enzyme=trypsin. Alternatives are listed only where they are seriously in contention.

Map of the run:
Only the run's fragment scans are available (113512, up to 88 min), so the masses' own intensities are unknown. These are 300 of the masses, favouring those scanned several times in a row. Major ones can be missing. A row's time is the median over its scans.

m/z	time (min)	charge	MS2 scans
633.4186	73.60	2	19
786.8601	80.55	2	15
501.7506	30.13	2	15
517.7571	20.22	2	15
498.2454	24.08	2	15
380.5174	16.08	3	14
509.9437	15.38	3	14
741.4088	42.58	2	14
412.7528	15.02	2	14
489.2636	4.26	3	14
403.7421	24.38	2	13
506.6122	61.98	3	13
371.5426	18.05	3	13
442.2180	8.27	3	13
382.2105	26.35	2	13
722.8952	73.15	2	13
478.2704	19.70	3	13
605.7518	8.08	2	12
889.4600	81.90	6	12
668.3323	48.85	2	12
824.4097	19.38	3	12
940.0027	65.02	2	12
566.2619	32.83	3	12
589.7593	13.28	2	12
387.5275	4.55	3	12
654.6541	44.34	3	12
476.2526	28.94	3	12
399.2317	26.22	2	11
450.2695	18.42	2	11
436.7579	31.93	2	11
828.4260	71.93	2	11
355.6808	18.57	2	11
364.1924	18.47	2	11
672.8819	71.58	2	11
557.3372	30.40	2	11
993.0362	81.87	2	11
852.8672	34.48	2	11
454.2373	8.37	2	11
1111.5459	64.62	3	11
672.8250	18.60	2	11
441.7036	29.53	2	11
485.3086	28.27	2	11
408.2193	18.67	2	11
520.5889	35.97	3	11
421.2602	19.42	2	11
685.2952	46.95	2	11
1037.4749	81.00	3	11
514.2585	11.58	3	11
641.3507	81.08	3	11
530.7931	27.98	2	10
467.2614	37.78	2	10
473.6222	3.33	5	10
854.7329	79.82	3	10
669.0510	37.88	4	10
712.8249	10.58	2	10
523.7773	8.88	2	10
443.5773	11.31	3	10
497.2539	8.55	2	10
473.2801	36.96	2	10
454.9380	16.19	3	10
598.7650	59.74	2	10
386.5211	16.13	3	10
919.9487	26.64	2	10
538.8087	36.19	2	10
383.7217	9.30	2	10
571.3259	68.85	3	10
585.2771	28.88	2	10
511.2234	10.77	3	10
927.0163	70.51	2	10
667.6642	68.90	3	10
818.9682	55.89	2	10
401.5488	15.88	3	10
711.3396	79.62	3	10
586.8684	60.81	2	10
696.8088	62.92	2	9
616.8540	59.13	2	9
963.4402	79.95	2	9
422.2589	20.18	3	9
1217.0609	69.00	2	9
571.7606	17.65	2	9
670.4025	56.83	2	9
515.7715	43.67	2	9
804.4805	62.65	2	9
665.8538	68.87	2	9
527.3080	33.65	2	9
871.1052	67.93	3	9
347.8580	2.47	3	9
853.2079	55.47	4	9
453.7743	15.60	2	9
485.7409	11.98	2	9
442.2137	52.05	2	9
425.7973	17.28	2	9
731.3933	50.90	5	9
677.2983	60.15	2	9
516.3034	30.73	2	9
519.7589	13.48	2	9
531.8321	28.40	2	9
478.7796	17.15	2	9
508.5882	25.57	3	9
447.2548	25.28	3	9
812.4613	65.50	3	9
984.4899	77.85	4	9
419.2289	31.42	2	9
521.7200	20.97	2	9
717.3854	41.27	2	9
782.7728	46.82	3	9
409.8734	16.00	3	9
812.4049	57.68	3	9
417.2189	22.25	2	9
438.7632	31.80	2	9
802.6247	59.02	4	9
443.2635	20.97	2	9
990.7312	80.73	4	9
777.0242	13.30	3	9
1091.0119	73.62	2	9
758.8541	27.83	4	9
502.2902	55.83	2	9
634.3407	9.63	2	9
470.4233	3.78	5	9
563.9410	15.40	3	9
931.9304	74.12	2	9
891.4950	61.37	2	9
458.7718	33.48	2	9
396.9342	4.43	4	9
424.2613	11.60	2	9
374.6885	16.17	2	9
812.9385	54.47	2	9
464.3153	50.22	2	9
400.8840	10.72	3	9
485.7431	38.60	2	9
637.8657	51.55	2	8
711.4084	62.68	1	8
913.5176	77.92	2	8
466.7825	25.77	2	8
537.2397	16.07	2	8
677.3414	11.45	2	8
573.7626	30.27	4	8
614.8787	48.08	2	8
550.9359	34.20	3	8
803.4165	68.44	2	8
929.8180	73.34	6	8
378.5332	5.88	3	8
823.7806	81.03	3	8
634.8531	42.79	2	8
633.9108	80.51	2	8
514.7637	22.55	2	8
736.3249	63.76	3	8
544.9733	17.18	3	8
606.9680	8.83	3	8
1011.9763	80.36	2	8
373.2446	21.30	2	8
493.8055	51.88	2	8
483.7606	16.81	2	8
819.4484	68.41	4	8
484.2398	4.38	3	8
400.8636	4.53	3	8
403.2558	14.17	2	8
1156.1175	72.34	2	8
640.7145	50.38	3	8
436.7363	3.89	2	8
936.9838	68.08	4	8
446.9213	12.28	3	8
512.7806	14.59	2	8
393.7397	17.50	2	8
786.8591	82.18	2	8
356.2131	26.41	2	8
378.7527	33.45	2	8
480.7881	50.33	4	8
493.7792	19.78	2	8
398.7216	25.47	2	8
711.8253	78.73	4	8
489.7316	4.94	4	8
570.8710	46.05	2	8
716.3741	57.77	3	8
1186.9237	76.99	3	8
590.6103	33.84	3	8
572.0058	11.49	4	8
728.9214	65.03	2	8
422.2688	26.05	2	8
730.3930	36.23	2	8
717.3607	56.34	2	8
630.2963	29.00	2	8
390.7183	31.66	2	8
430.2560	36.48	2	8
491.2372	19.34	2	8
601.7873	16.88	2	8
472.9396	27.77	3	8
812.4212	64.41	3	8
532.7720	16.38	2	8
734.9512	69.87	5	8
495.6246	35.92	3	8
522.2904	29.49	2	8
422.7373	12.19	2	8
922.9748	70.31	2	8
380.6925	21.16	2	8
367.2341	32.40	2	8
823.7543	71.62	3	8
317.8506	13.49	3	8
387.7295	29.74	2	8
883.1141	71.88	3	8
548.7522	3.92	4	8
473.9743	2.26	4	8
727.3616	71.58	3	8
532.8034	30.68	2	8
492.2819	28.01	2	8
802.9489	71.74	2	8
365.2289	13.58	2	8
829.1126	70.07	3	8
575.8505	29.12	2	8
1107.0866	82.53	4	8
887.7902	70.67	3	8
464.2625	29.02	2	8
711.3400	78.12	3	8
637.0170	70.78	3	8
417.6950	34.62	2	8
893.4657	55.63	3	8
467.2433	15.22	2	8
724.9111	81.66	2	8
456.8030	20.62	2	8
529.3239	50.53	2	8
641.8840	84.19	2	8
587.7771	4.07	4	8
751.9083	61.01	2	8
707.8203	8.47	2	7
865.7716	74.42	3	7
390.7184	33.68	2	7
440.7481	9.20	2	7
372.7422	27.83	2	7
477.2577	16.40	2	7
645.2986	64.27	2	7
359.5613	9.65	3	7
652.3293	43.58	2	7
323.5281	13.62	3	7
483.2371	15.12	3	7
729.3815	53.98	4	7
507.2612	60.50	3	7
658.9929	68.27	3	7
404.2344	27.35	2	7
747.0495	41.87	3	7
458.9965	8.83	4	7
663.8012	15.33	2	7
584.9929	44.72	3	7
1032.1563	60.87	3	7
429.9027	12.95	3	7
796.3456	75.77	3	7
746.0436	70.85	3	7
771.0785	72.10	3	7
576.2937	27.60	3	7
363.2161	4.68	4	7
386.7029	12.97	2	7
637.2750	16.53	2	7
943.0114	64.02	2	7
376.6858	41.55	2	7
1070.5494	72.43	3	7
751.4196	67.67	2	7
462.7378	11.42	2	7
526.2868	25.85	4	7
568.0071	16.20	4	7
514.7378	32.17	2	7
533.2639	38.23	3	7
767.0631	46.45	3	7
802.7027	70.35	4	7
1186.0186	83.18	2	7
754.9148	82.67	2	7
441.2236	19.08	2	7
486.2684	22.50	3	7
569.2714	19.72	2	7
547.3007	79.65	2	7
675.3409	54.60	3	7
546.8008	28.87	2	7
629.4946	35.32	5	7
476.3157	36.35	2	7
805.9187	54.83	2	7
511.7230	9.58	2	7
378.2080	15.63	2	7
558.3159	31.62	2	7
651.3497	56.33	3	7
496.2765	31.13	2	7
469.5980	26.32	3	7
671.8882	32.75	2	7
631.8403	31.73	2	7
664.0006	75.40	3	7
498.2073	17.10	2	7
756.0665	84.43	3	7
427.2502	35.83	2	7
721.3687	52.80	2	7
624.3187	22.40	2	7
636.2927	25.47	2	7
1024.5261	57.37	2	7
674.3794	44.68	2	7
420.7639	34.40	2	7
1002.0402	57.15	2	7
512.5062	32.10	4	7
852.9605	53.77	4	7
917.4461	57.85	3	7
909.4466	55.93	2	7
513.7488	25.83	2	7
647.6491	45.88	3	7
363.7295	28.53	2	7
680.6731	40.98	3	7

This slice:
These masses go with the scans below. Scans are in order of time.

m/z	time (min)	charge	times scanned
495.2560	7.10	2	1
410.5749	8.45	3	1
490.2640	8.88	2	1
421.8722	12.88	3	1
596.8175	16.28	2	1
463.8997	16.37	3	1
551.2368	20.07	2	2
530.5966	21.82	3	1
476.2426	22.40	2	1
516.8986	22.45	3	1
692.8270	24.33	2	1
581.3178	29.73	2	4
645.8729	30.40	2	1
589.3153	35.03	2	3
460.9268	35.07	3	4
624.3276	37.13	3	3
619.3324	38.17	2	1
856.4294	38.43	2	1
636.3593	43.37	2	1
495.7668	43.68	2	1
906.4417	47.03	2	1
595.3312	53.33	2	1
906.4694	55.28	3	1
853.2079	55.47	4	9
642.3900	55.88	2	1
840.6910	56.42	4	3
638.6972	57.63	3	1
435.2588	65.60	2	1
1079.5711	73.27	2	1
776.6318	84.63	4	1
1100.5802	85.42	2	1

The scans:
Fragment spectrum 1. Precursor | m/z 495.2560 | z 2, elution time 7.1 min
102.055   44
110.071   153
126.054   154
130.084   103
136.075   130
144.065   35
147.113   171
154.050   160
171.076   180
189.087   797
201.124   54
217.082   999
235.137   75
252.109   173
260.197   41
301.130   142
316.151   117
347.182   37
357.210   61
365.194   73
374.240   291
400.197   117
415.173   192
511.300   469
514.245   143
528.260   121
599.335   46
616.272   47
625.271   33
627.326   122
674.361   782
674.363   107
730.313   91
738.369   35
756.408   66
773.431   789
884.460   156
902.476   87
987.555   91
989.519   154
Identified fragments: E immonium at 102.055, H immonium at 110.071, y(1)-NH3 at 130.084, Y immonium at 136.075, y(1) at 147.113, a(2) at 189.087, b(2) at 217.082, internal HN at 252.109, y(2) at 260.197, internal YH at 301.130, b(3) at 316.151, y(3)-NH3 at 357.210, internal HNL at 365.194, y(3) at 374.240, internal VYH at 400.197, internal YHN at 415.173, y(4) at 511.300, internal VYHN at 514.245, internal YHNL at 528.260, b(5) at 616.272, y(5) at 674.361, b(6) at 730.313, y(6)-NH3 at 756.408, y(6) at 773.431, y(7)-H2O at 884.460, y(7) at 902.476
Best candidate: SEVYHNLK [99%]

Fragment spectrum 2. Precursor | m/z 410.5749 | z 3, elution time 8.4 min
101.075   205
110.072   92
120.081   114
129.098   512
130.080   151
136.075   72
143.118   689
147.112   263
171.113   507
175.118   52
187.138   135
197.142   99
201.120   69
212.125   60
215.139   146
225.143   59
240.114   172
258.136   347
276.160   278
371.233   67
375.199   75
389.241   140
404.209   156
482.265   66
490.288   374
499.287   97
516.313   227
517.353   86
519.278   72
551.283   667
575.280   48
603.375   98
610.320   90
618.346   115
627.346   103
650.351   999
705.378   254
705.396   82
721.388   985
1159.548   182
Identified fragments: y(1) at 147.112, y(2) at 276.160, b(3) at 371.233, y(3) at 389.241, b(4)-NH3 at 482.265, y(4) at 490.288, b(4) at 499.287, y(5) at 603.375, b(5)-NH3 at 610.320, b(5) at 627.346
Best candidate: KIEQQLTLEK [99%]

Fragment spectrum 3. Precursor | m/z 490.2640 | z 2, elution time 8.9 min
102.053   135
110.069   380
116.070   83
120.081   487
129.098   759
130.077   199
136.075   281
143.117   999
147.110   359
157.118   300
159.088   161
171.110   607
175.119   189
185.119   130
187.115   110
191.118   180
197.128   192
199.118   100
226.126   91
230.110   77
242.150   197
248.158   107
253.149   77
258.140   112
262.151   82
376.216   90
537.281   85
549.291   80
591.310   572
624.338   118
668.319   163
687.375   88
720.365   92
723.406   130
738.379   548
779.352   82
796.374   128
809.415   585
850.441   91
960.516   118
Identified fragments: F immonium at 120.081, a(2) at 143.117, y(1) at 147.110, b(2) at 171.110, b(3) at 242.150, y(2) at 248.158, y(3) at 376.216, y(5) at 591.310, y(6)-H2O at 720.365, y(6) at 738.379, y(7) at 809.415
Best candidate: GLAFSQQTK [99%]

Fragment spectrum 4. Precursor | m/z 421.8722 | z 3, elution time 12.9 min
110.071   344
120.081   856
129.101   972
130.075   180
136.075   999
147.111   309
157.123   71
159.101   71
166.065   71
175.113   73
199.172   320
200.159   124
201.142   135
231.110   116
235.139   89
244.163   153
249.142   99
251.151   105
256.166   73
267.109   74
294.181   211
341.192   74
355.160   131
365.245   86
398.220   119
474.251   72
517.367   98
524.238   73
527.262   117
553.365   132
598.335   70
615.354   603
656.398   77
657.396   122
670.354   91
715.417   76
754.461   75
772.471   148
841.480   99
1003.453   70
Identified fragments: H immonium at 110.071, F immonium at 120.081, y(1) at 147.111, y(2) at 294.181, b(3) at 398.220, y(4) at 524.238, b(4) at 527.262, y(8) at 1003.453
Best candidate: FIHEVNDDFK [99%]

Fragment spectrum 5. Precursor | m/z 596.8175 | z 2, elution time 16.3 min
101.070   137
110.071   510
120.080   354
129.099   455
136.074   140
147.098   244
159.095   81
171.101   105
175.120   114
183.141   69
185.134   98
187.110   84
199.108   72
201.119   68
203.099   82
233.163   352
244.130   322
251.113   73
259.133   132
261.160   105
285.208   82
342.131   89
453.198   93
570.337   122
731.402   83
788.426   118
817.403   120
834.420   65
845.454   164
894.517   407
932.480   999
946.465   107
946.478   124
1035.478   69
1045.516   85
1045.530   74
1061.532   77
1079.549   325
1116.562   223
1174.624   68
Identified fragments: F immonium at 120.080, a(2) at 233.163, b(2) at 261.160, y(7) at 788.426, y(8) at 845.454, y(9) at 932.480, b(10) at 1061.532, y(10) at 1079.549
Best candidate: IFSGNRPTTSI [99%]

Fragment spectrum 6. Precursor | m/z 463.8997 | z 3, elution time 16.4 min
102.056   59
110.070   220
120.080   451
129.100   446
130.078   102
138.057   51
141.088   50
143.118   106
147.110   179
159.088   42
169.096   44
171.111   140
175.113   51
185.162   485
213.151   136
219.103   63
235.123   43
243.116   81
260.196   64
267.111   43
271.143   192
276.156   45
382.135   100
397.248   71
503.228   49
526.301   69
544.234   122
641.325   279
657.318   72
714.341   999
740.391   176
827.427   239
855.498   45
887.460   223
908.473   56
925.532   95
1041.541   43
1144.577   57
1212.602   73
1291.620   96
Identified fragments: E immonium at 102.056, H immonium at 110.070, F immonium at 120.080, y(1)-H2O at 129.100, a(2) at 143.118, y(1) at 147.110, b(2) at 171.111, y(2) at 260.196, internal DEH at 382.135, b(5) at 503.228, y(4) at 526.301, y(5) at 641.325, y(6) at 740.391, y(7) at 887.460, y(11)-CH4SO at 1212.602
Best candidate: LGNAM(ox)FVDEHLK [99%]

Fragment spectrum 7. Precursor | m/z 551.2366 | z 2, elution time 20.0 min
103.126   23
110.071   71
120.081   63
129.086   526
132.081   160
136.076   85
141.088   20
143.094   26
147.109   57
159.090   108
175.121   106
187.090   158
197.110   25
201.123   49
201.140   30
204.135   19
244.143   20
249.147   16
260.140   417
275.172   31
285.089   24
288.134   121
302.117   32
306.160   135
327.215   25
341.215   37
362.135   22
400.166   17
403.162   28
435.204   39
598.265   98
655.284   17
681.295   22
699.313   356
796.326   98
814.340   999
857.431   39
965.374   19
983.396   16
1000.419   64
Identified fragments: Y immonium at 136.076, W immonium at 159.090, y(1) at 175.121, a(2) at 260.140, b(2) at 288.134, y(2) at 306.160, b(3) at 403.162, y(3) at 435.204, y(4) at 598.265, y(5) at 699.313, y(6) at 814.340, y(7)-NH3 at 983.396, y(7) at 1000.419
Best candidate: TWDTYEMR [99%]

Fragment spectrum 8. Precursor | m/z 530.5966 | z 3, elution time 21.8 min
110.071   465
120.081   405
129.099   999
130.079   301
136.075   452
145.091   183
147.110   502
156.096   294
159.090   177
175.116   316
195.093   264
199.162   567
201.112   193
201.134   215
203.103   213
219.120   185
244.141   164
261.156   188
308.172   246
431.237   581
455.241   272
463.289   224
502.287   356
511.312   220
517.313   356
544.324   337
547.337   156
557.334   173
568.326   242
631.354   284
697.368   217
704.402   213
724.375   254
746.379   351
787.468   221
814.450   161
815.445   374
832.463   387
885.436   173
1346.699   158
Identified fragments: H immonium at 110.071, F immonium at 120.081, b(4)-H2O++ at 219.120, b(3) at 308.172, y(4) at 431.237, b(4) at 455.241, y(5) at 544.324, b(5) at 568.326, y(6) at 631.354, b(6) at 697.368, y(7) at 746.379
Best candidate: GHLFIEM(ox)DSINAAR [99%]

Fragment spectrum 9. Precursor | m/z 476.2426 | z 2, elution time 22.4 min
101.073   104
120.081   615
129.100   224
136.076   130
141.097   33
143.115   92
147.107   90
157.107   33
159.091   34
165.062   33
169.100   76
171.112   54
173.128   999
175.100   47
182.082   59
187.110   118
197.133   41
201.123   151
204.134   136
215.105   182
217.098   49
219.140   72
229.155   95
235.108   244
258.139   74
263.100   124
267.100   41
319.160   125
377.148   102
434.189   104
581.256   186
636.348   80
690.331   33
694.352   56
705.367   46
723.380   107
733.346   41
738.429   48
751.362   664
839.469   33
Identified fragments: F immonium at 120.081, internal GL at 171.112, a(2) at 173.128, y(2)-NH3 at 187.110, b(2) at 201.123, y(2) at 204.134, internal FD-CO at 235.108, internal FD at 263.100, y(3) at 319.160, y(4) at 434.189, y(5) at 581.256, y(7)-H2O at 733.346, y(7) at 751.362
Best candidate: TVGLFDDGK [99%]

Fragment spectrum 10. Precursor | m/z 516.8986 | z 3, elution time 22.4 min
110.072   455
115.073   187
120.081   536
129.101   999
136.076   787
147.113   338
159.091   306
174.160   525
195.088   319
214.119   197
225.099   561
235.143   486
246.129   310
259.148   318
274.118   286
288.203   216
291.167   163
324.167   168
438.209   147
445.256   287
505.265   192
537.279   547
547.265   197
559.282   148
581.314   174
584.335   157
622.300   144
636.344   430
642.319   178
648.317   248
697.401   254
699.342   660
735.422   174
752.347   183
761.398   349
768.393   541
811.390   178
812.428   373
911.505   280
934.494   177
Identified fragments: H immonium at 110.072, F immonium at 120.081, y(1)-H2O at 129.101, y(1) at 147.113, b(2) at 195.088, y(6) at 752.347
Best candidate: GHFHGNFDFDLDK [90%]

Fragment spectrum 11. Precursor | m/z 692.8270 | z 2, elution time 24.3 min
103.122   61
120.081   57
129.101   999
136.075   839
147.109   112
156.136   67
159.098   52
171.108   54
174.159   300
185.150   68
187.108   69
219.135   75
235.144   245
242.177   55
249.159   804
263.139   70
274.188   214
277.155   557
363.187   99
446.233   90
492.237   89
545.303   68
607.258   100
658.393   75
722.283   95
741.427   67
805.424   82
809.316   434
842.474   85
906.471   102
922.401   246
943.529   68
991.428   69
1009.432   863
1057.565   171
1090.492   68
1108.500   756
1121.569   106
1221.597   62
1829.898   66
Identified fragments: y(1)-H2O at 129.101, Y immonium at 136.075, internal VS at 187.108, a(2) at 249.159, b(2) at 277.155, y(3) at 363.187, y(5) at 607.258, y(6) at 722.283, y(7) at 809.316, y(8) at 922.401, y(9)-H2O at 991.428, y(9) at 1009.432, y(10)-H2O at 1090.492, y(10) at 1108.500
Best candidate: YLVSLSDDESEK [99%]

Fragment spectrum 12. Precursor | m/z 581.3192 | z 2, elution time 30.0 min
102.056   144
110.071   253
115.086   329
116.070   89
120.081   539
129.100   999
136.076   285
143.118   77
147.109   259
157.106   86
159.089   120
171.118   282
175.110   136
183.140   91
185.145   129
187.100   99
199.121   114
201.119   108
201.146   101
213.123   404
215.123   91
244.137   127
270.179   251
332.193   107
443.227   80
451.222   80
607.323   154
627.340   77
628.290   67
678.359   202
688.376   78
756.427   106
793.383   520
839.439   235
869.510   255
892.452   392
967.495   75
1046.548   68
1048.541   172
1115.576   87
Identified fragments: F immonium at 120.081, a(2) at 143.118, b(3) at 270.179, y(3) at 332.193, y(4)-NH3 at 443.227, y(5) at 607.323, y(6) at 678.359, y(7) at 793.383, y(8) at 892.452, y(10) at 1048.541
Best candidate: LGVVDAFQQGK [99%]

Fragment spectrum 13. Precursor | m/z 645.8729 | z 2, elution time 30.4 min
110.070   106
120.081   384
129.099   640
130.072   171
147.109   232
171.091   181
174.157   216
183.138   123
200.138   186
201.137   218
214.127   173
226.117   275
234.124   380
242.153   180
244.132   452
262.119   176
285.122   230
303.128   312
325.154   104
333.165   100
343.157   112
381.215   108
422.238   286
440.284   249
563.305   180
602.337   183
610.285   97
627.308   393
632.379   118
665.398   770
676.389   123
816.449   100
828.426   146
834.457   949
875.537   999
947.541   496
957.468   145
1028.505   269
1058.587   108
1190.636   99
Identified fragments: b(3)-H2O at 285.122, b(3) at 303.128, internal PQPV at 422.238, y(4) at 440.284, internal PIPQPV at 632.379, y(6) at 665.398, y(8) at 875.537
Best candidate: STNLPIPQPVPK [75%]

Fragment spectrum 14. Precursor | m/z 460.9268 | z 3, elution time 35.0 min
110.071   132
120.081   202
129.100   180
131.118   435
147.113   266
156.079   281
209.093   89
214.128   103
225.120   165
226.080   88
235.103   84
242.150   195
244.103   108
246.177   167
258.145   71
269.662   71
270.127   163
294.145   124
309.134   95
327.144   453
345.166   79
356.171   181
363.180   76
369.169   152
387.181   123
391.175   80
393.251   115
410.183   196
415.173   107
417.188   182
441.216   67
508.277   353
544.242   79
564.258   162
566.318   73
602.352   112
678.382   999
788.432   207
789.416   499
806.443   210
Identified fragments: H immonium at 110.071, F immonium at 120.081, y(1) at 147.113, y(2)-H2O at 258.145, b(3) at 356.171, b(5) at 566.318, y(5) at 602.352
Best candidate: AHFPINVNVIEK [60%]

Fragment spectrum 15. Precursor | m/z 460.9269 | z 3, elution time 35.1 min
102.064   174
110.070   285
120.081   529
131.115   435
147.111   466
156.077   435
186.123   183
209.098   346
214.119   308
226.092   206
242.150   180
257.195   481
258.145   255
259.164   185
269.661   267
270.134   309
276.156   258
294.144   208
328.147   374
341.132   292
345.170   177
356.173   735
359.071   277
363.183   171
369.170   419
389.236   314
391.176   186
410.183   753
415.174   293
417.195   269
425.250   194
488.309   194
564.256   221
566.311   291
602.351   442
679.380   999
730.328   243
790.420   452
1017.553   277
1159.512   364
Identified fragments: H immonium at 110.070, F immonium at 120.081, y(1) at 147.111, y(2)-H2O at 258.145, y(2) at 276.156, b(3) at 356.173, y(3) at 389.236, y(4) at 488.309, b(5) at 566.311, y(5) at 602.351
Best candidate: AHFPINVNVIEK [99%]

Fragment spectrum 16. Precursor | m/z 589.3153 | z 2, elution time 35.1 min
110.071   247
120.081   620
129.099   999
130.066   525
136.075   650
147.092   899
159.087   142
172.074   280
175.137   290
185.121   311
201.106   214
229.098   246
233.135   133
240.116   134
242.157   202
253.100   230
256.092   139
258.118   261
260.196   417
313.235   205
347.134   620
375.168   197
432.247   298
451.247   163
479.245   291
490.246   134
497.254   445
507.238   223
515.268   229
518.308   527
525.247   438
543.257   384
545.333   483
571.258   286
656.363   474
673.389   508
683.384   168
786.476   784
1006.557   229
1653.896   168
Identified fragments: Y immonium at 136.075, b(2) at 172.074, b(3) at 229.098, y(2) at 260.196, y(4) at 432.247, y(5) at 545.333, y(6)-NH3 at 656.363, y(6) at 673.389, y(7) at 786.476, y(9) at 1006.557
Best candidate: GNGYIQLGDLK [99%]

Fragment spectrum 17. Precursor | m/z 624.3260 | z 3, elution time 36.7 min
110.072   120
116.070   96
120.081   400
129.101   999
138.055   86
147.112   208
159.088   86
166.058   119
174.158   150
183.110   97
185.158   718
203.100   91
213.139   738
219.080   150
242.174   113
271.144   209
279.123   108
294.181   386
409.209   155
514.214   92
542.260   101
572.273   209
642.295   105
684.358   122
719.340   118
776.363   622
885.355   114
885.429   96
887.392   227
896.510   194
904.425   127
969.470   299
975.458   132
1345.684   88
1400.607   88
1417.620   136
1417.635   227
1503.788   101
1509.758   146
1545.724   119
Identified fragments: F immonium at 120.081, y(1)-H2O at 129.101, y(1) at 147.112, y(2) at 294.181, y(3) at 409.209, internal PSEEA at 514.214, y(4) at 572.273, y(5) at 719.340, y(6) at 776.363, y(7)-NH3 at 887.392, b(8) at 896.510, y(7) at 904.425, y(8) at 975.458, y(12)-NH3 at 1400.607, y(12) at 1417.620, y(13) at 1545.724
Best candidate: IVIKPSEEAQGFYDFK [99%]

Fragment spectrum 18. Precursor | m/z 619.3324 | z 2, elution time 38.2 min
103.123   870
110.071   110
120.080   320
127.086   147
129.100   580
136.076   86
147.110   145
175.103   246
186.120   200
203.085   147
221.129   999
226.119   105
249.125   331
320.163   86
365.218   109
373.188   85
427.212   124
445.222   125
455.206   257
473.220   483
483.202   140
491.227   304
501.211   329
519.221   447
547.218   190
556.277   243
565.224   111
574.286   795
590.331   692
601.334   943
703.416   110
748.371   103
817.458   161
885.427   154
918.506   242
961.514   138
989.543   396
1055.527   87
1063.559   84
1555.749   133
Identified fragments: F immonium at 120.080, a(2) at 221.129, b(2) at 249.125, b(3) at 320.163, y(3) at 365.218, internal PQF at 373.188, y(5) at 590.331, y(6) at 703.416, y(7) at 817.458, y(8) at 918.506, y(9) at 989.543
Best candidate: TFATNLPQFAK [99%]
Probably co-isolated: AMVPSGASTGIHEALEMR (3+, m/z 619.64): b(2) at 203.085, y(6) at 748.371, y(7) at 885.427, y(9) at 1055.527, y(15) at 1555.749

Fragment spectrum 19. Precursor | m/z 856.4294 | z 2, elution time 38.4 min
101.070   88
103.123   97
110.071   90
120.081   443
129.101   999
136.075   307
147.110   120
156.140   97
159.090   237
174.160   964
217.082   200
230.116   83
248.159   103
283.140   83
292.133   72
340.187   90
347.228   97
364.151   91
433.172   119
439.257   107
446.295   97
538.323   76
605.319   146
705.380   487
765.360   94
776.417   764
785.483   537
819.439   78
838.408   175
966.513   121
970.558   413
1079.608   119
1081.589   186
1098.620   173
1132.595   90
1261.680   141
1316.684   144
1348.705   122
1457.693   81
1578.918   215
Identified fragments: Q immonium at 101.070, F immonium at 120.081, y(1)-H2O at 129.101, Y immonium at 136.075, b(2) at 217.082, y(2) at 248.159, internal GQP at 283.140, internal PLE at 340.187, y(3) at 347.228, b(3) at 364.151, b(4)-H2O at 433.172, internal PLEV at 439.257, y(4) at 446.295, internal PLEVV at 538.323, y(7) at 785.483, y(9) at 970.558, y(10)-NH3 at 1081.589, y(10) at 1098.620, y(11) at 1261.680, y(12) at 1348.705
Best candidate: TDFSYQGQPLEVVTK [99%]

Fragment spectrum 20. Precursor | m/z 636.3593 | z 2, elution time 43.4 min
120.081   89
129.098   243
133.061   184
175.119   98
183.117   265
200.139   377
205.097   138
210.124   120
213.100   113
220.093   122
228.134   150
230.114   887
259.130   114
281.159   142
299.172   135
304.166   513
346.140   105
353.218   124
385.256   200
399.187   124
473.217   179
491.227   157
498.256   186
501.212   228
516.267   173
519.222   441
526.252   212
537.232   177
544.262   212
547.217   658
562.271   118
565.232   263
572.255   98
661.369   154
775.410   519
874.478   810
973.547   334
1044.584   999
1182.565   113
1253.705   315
Identified fragments: F immonium at 120.081, y(1) at 175.119, a(2) at 200.139, b(2)-H2O at 210.124, b(2) at 228.134, b(3)-H2O at 281.159, b(3) at 299.172, y(3) at 385.256, y(5) at 661.369, y(6) at 775.410, y(7) at 874.478, y(8) at 973.547, y(9) at 1044.584
Best candidate: QVAVVNFEPLR [99%]

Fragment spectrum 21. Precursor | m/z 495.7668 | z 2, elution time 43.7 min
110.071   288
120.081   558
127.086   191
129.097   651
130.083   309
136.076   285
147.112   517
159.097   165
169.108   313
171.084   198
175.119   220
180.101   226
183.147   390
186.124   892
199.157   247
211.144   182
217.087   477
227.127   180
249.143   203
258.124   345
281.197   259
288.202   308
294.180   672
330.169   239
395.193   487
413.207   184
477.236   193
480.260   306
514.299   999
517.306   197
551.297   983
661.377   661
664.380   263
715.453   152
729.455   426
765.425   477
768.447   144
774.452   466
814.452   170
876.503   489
Identified fragments: F immonium at 120.081, y(1) at 175.119, y(4)-NH3++ at 249.143, y(2) at 288.202, b(3) at 330.169, b(4) at 477.236, y(4) at 514.299, y(5) at 661.377, y(6) at 774.452
Best candidate: TDLFPEIR [99%]

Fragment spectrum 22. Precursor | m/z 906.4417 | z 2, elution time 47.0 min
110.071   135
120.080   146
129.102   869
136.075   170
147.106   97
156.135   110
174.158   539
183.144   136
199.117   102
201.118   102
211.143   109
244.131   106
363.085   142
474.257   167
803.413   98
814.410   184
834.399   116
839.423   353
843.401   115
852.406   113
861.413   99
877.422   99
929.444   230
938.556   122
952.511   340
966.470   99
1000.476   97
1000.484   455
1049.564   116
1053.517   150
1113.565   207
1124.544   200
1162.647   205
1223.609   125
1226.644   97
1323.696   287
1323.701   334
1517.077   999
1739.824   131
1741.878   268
Identified fragments: y(1)-H2O at 129.102, Y immonium at 136.075, y(4) at 474.257, y(8) at 966.470, y(9) at 1053.517, y(10) at 1124.544, b(12) at 1223.609
Best candidate: DTTGTLVASLYTDPETK [80%]

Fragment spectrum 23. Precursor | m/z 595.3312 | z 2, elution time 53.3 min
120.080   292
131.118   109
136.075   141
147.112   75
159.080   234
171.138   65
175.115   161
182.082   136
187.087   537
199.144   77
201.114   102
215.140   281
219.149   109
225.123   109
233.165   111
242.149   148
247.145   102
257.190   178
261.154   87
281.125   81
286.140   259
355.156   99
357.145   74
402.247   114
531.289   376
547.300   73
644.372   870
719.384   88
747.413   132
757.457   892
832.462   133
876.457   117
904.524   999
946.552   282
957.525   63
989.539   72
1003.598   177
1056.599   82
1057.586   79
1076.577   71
Identified fragments: F immonium at 120.080, internal VF-CO at 219.149, internal VF at 247.145, b(3) at 286.140, y(3) at 402.247, y(4) at 531.289, y(5) at 644.372, y(6) at 757.457, y(7) at 904.524, y(8) at 1003.598
Best candidate: GEVFLLENLR [99%]

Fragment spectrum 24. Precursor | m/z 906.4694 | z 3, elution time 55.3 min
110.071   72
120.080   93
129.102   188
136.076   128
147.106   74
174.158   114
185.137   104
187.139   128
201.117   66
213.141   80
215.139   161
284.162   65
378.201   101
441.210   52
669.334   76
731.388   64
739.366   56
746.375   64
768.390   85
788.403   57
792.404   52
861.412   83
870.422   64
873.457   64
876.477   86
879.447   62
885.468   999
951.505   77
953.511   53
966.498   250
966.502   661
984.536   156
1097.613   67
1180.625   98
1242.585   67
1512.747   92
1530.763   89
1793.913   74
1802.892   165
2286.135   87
Identified fragments: y(1)-H2O at 129.102, Y immonium at 136.076, b(2) at 215.139, b(3) at 378.201, internal PASGQ at 441.210, y(7) at 731.388, b(7)-NH3 at 746.375, y(8) at 788.403, b(8) at 876.477, y(9) at 885.468, y(10) at 984.536, y(11) at 1097.613
Best candidate: TIYISGQIGMDPASGQLVPGGVVEEAK via the M+1 peak [90%]

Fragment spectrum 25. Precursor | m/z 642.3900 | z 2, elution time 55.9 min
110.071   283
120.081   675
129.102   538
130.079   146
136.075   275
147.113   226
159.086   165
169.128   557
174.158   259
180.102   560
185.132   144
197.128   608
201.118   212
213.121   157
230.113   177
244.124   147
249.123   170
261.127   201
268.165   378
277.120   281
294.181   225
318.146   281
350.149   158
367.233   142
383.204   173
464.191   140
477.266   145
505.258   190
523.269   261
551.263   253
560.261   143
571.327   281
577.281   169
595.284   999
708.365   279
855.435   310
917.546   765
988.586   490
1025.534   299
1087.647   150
Identified fragments: F immonium at 120.081, y(1)-H2O at 129.102, y(1) at 147.113, b(2) at 197.128, internal PVA at 268.165, b(4) at 367.233, y(8) at 917.546, y(9) at 988.586, y(10) at 1087.647
Best candidate: VPVAPSIVNFIK [90%]

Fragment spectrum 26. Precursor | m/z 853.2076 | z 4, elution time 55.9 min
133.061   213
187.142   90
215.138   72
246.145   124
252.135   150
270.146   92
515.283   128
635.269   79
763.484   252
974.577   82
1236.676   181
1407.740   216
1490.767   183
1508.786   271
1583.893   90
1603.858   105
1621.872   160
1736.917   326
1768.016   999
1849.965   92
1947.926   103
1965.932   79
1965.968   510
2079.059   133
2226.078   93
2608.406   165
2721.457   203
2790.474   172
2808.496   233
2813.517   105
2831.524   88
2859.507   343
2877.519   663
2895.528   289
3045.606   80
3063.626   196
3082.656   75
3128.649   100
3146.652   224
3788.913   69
Identified fragments: no assignments
Best candidate: no reliable match

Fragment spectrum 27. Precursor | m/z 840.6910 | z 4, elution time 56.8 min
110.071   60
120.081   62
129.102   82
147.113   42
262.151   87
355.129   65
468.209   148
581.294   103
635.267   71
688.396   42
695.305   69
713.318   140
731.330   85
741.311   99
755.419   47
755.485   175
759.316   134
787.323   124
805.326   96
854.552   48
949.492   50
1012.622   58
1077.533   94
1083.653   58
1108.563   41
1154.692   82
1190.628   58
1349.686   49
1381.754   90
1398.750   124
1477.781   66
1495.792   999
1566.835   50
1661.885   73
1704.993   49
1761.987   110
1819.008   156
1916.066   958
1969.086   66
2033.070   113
Identified fragments: H immonium at 110.071, y(6) at 688.396, y(12) at 1381.754, y(13)-NH3 at 1477.781, y(15) at 1704.993, y(16) at 1761.987, y(17) at 1819.008, y(18) at 1916.066
Best candidate: YPHHPYGAQYARPGGPILLQDSHLIESLAR via the M+3 peak [60%]

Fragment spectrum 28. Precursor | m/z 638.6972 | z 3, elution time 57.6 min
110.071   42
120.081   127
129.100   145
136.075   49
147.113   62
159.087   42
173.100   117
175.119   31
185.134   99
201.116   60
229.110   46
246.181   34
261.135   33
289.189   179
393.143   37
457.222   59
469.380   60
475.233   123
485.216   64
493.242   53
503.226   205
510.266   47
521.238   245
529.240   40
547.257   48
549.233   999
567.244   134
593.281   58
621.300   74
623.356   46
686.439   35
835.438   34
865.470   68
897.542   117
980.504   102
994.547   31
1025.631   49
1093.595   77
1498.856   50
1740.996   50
Identified fragments: y(1) at 147.113, y(2) at 246.181, y(8) at 897.542, y(9) at 1025.631, y(13) at 1498.856, y(15) at 1740.996
Best candidate: TAEIM(ox)NLVKPIIDNVVK via the M+1 peak [85%]

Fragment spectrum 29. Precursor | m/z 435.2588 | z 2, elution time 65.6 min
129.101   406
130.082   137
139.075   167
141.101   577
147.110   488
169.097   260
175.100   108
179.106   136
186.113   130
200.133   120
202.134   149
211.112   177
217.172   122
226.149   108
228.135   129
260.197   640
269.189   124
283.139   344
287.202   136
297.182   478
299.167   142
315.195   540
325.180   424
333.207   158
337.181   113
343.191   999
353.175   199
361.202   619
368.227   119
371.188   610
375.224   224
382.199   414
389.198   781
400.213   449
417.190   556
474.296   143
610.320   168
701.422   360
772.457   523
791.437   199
Identified fragments: y(1)-H2O at 129.101, a(2) at 141.101, b(2) at 169.097, y(2) at 260.197, b(3) at 283.139, y(3) at 375.224, y(4) at 474.296, b(6) at 610.320, y(6) at 701.422, y(7) at 772.457
Best candidate: PANLVDLK [99%]

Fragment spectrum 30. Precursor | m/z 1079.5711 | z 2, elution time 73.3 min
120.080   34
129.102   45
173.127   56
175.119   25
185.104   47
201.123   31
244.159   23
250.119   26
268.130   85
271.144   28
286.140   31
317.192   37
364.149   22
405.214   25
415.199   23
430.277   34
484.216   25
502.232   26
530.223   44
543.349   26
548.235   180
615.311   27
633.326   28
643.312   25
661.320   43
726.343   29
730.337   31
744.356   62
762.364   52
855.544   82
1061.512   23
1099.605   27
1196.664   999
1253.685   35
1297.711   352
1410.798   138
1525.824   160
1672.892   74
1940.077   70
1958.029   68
Identified fragments: F immonium at 120.080, a(2) at 173.127, y(1) at 175.119, b(2) at 201.123, internal PST-H2O at 268.130, internal PST at 286.140, y(3) at 317.192, internal TFD at 364.149, y(4) at 430.277, internal PSTFD at 548.235, b(6)-H2O at 615.311, b(6) at 633.326, internal PSTFDL at 661.320, b(7)-H2O at 730.337, y(8) at 855.544, y(10) at 1099.605, y(11) at 1196.664, y(12) at 1297.711, y(13) at 1410.798, y(14) at 1525.824, y(15) at 1672.892, y(18) at 1958.029
Best candidate: SLPSTFDLTPEDAQLLLAAR [99%]

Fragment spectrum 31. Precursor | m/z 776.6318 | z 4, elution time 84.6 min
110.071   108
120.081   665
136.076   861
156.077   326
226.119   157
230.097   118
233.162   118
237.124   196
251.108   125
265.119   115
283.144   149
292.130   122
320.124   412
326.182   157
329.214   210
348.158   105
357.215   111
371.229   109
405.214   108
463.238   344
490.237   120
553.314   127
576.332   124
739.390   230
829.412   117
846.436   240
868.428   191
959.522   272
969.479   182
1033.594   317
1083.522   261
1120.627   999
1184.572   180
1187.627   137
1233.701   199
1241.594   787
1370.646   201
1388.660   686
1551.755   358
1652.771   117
Identified fragments: H immonium at 110.071, F immonium at 120.081, Y immonium at 136.076, y(1) at 156.077, b(3)-H2O at 226.119, internal YT-CO at 237.124, internal YT at 265.119, y(3) at 326.182, b(4) at 357.215, internal SGIL at 371.229, y(4) at 463.238, y(5) at 576.332, y(6) at 739.390, b(8)-NH3 at 829.412, b(8) at 846.436, y(7) at 868.428, b(9) at 959.522, y(8) at 969.479, y(9) at 1083.522, y(10) at 1184.572, b(11) at 1187.627, y(11) at 1241.594, y(12)-H2O at 1370.646, y(12) at 1388.660, y(14) at 1652.771
Best candidate: VSGILFDNIIDYTTYFGTNTEYIHGIH [99%]

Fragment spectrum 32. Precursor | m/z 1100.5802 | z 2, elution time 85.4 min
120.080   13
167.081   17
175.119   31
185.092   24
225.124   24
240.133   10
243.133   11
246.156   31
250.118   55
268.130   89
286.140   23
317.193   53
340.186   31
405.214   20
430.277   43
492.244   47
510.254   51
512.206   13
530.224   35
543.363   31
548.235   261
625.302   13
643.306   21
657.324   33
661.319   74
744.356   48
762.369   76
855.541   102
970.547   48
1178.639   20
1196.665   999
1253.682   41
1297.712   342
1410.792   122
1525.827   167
Relative to scan 30, this peptide measures about 42.02 Da heavier. Shared peaks include scan 30's y(1), y(3), y(4), y(8), y(11), y(12), y(13) and y(14).
Identified fragments: F immonium at 120.080, internal PS-H2O at 167.081, y(1) at 175.119, internal PS at 185.092, b(2)-H2O at 225.124, b(2) at 243.133, y(2) at 246.156, internal PST-H2O at 268.130, internal PST at 286.140, y(3) at 317.193, b(3) at 340.186, y(4) at 430.277, b(5)-H2O at 510.254, y(5) at 543.363, internal PSTFD at 548.235, b(6)-H2O at 657.324, internal PSTFDL at 661.319, y(8) at 855.541, y(11) at 1196.665, y(12) at 1297.712, y(13) at 1410.792, y(14) at 1525.827
Best candidate: (ac)-SLPSTFDLTPEDAQLLLAAR [99%]

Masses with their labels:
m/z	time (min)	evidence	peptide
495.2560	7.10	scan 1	SEVYHNLK
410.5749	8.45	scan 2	KIEQQLTLEK
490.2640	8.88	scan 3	GLAFSQQTK
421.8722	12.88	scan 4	FIHEVNDDFK
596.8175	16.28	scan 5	IFSGNRPTTSI
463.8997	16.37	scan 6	LGNAM(ox)FVDEHLK
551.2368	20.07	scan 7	TWDTYEMR
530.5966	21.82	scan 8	GHLFIEM(ox)DSINAAR
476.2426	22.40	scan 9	TVGLFDDGK
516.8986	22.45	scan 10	GHFHGNFDFDLDK
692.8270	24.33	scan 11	YLVSLSDDESEK
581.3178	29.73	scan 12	LGVVDAFQQGK
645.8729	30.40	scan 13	STNLPIPQPVPK (uncertain)
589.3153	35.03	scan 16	GNGYIQLGDLK
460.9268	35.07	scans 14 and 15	AHFPINVNVIEK
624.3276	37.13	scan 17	IVIKPSEEAQGFYDFK
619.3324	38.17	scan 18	TFATNLPQFAK
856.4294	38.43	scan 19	TDFSYQGQPLEVVTK
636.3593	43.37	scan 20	QVAVVNFEPLR
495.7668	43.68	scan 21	TDLFPEIR
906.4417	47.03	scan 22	DTTGTLVASLYTDPETK (uncertain)
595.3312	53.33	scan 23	GEVFLLENLR
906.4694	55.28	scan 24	TIYISGQIGMDPASGQLVPGGVVEEAK via the M+1 peak
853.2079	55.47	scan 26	unknown
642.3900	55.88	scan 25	VPVAPSIVNFIK
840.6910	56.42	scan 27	YPHHPYGAQYARPGGPILLQDSHLIESLAR via the M+3 peak (uncertain)
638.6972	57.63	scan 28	TAEIM(ox)NLVKPIIDNVVK via the M+1 peak
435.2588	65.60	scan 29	PANLVDLK
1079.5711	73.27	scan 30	SLPSTFDLTPEDAQLLLAAR
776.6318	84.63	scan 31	VSGILFDNIIDYTTYFGTNTEYIHGIH
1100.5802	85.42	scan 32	(ac)-SLPSTFDLTPEDAQLLLAAR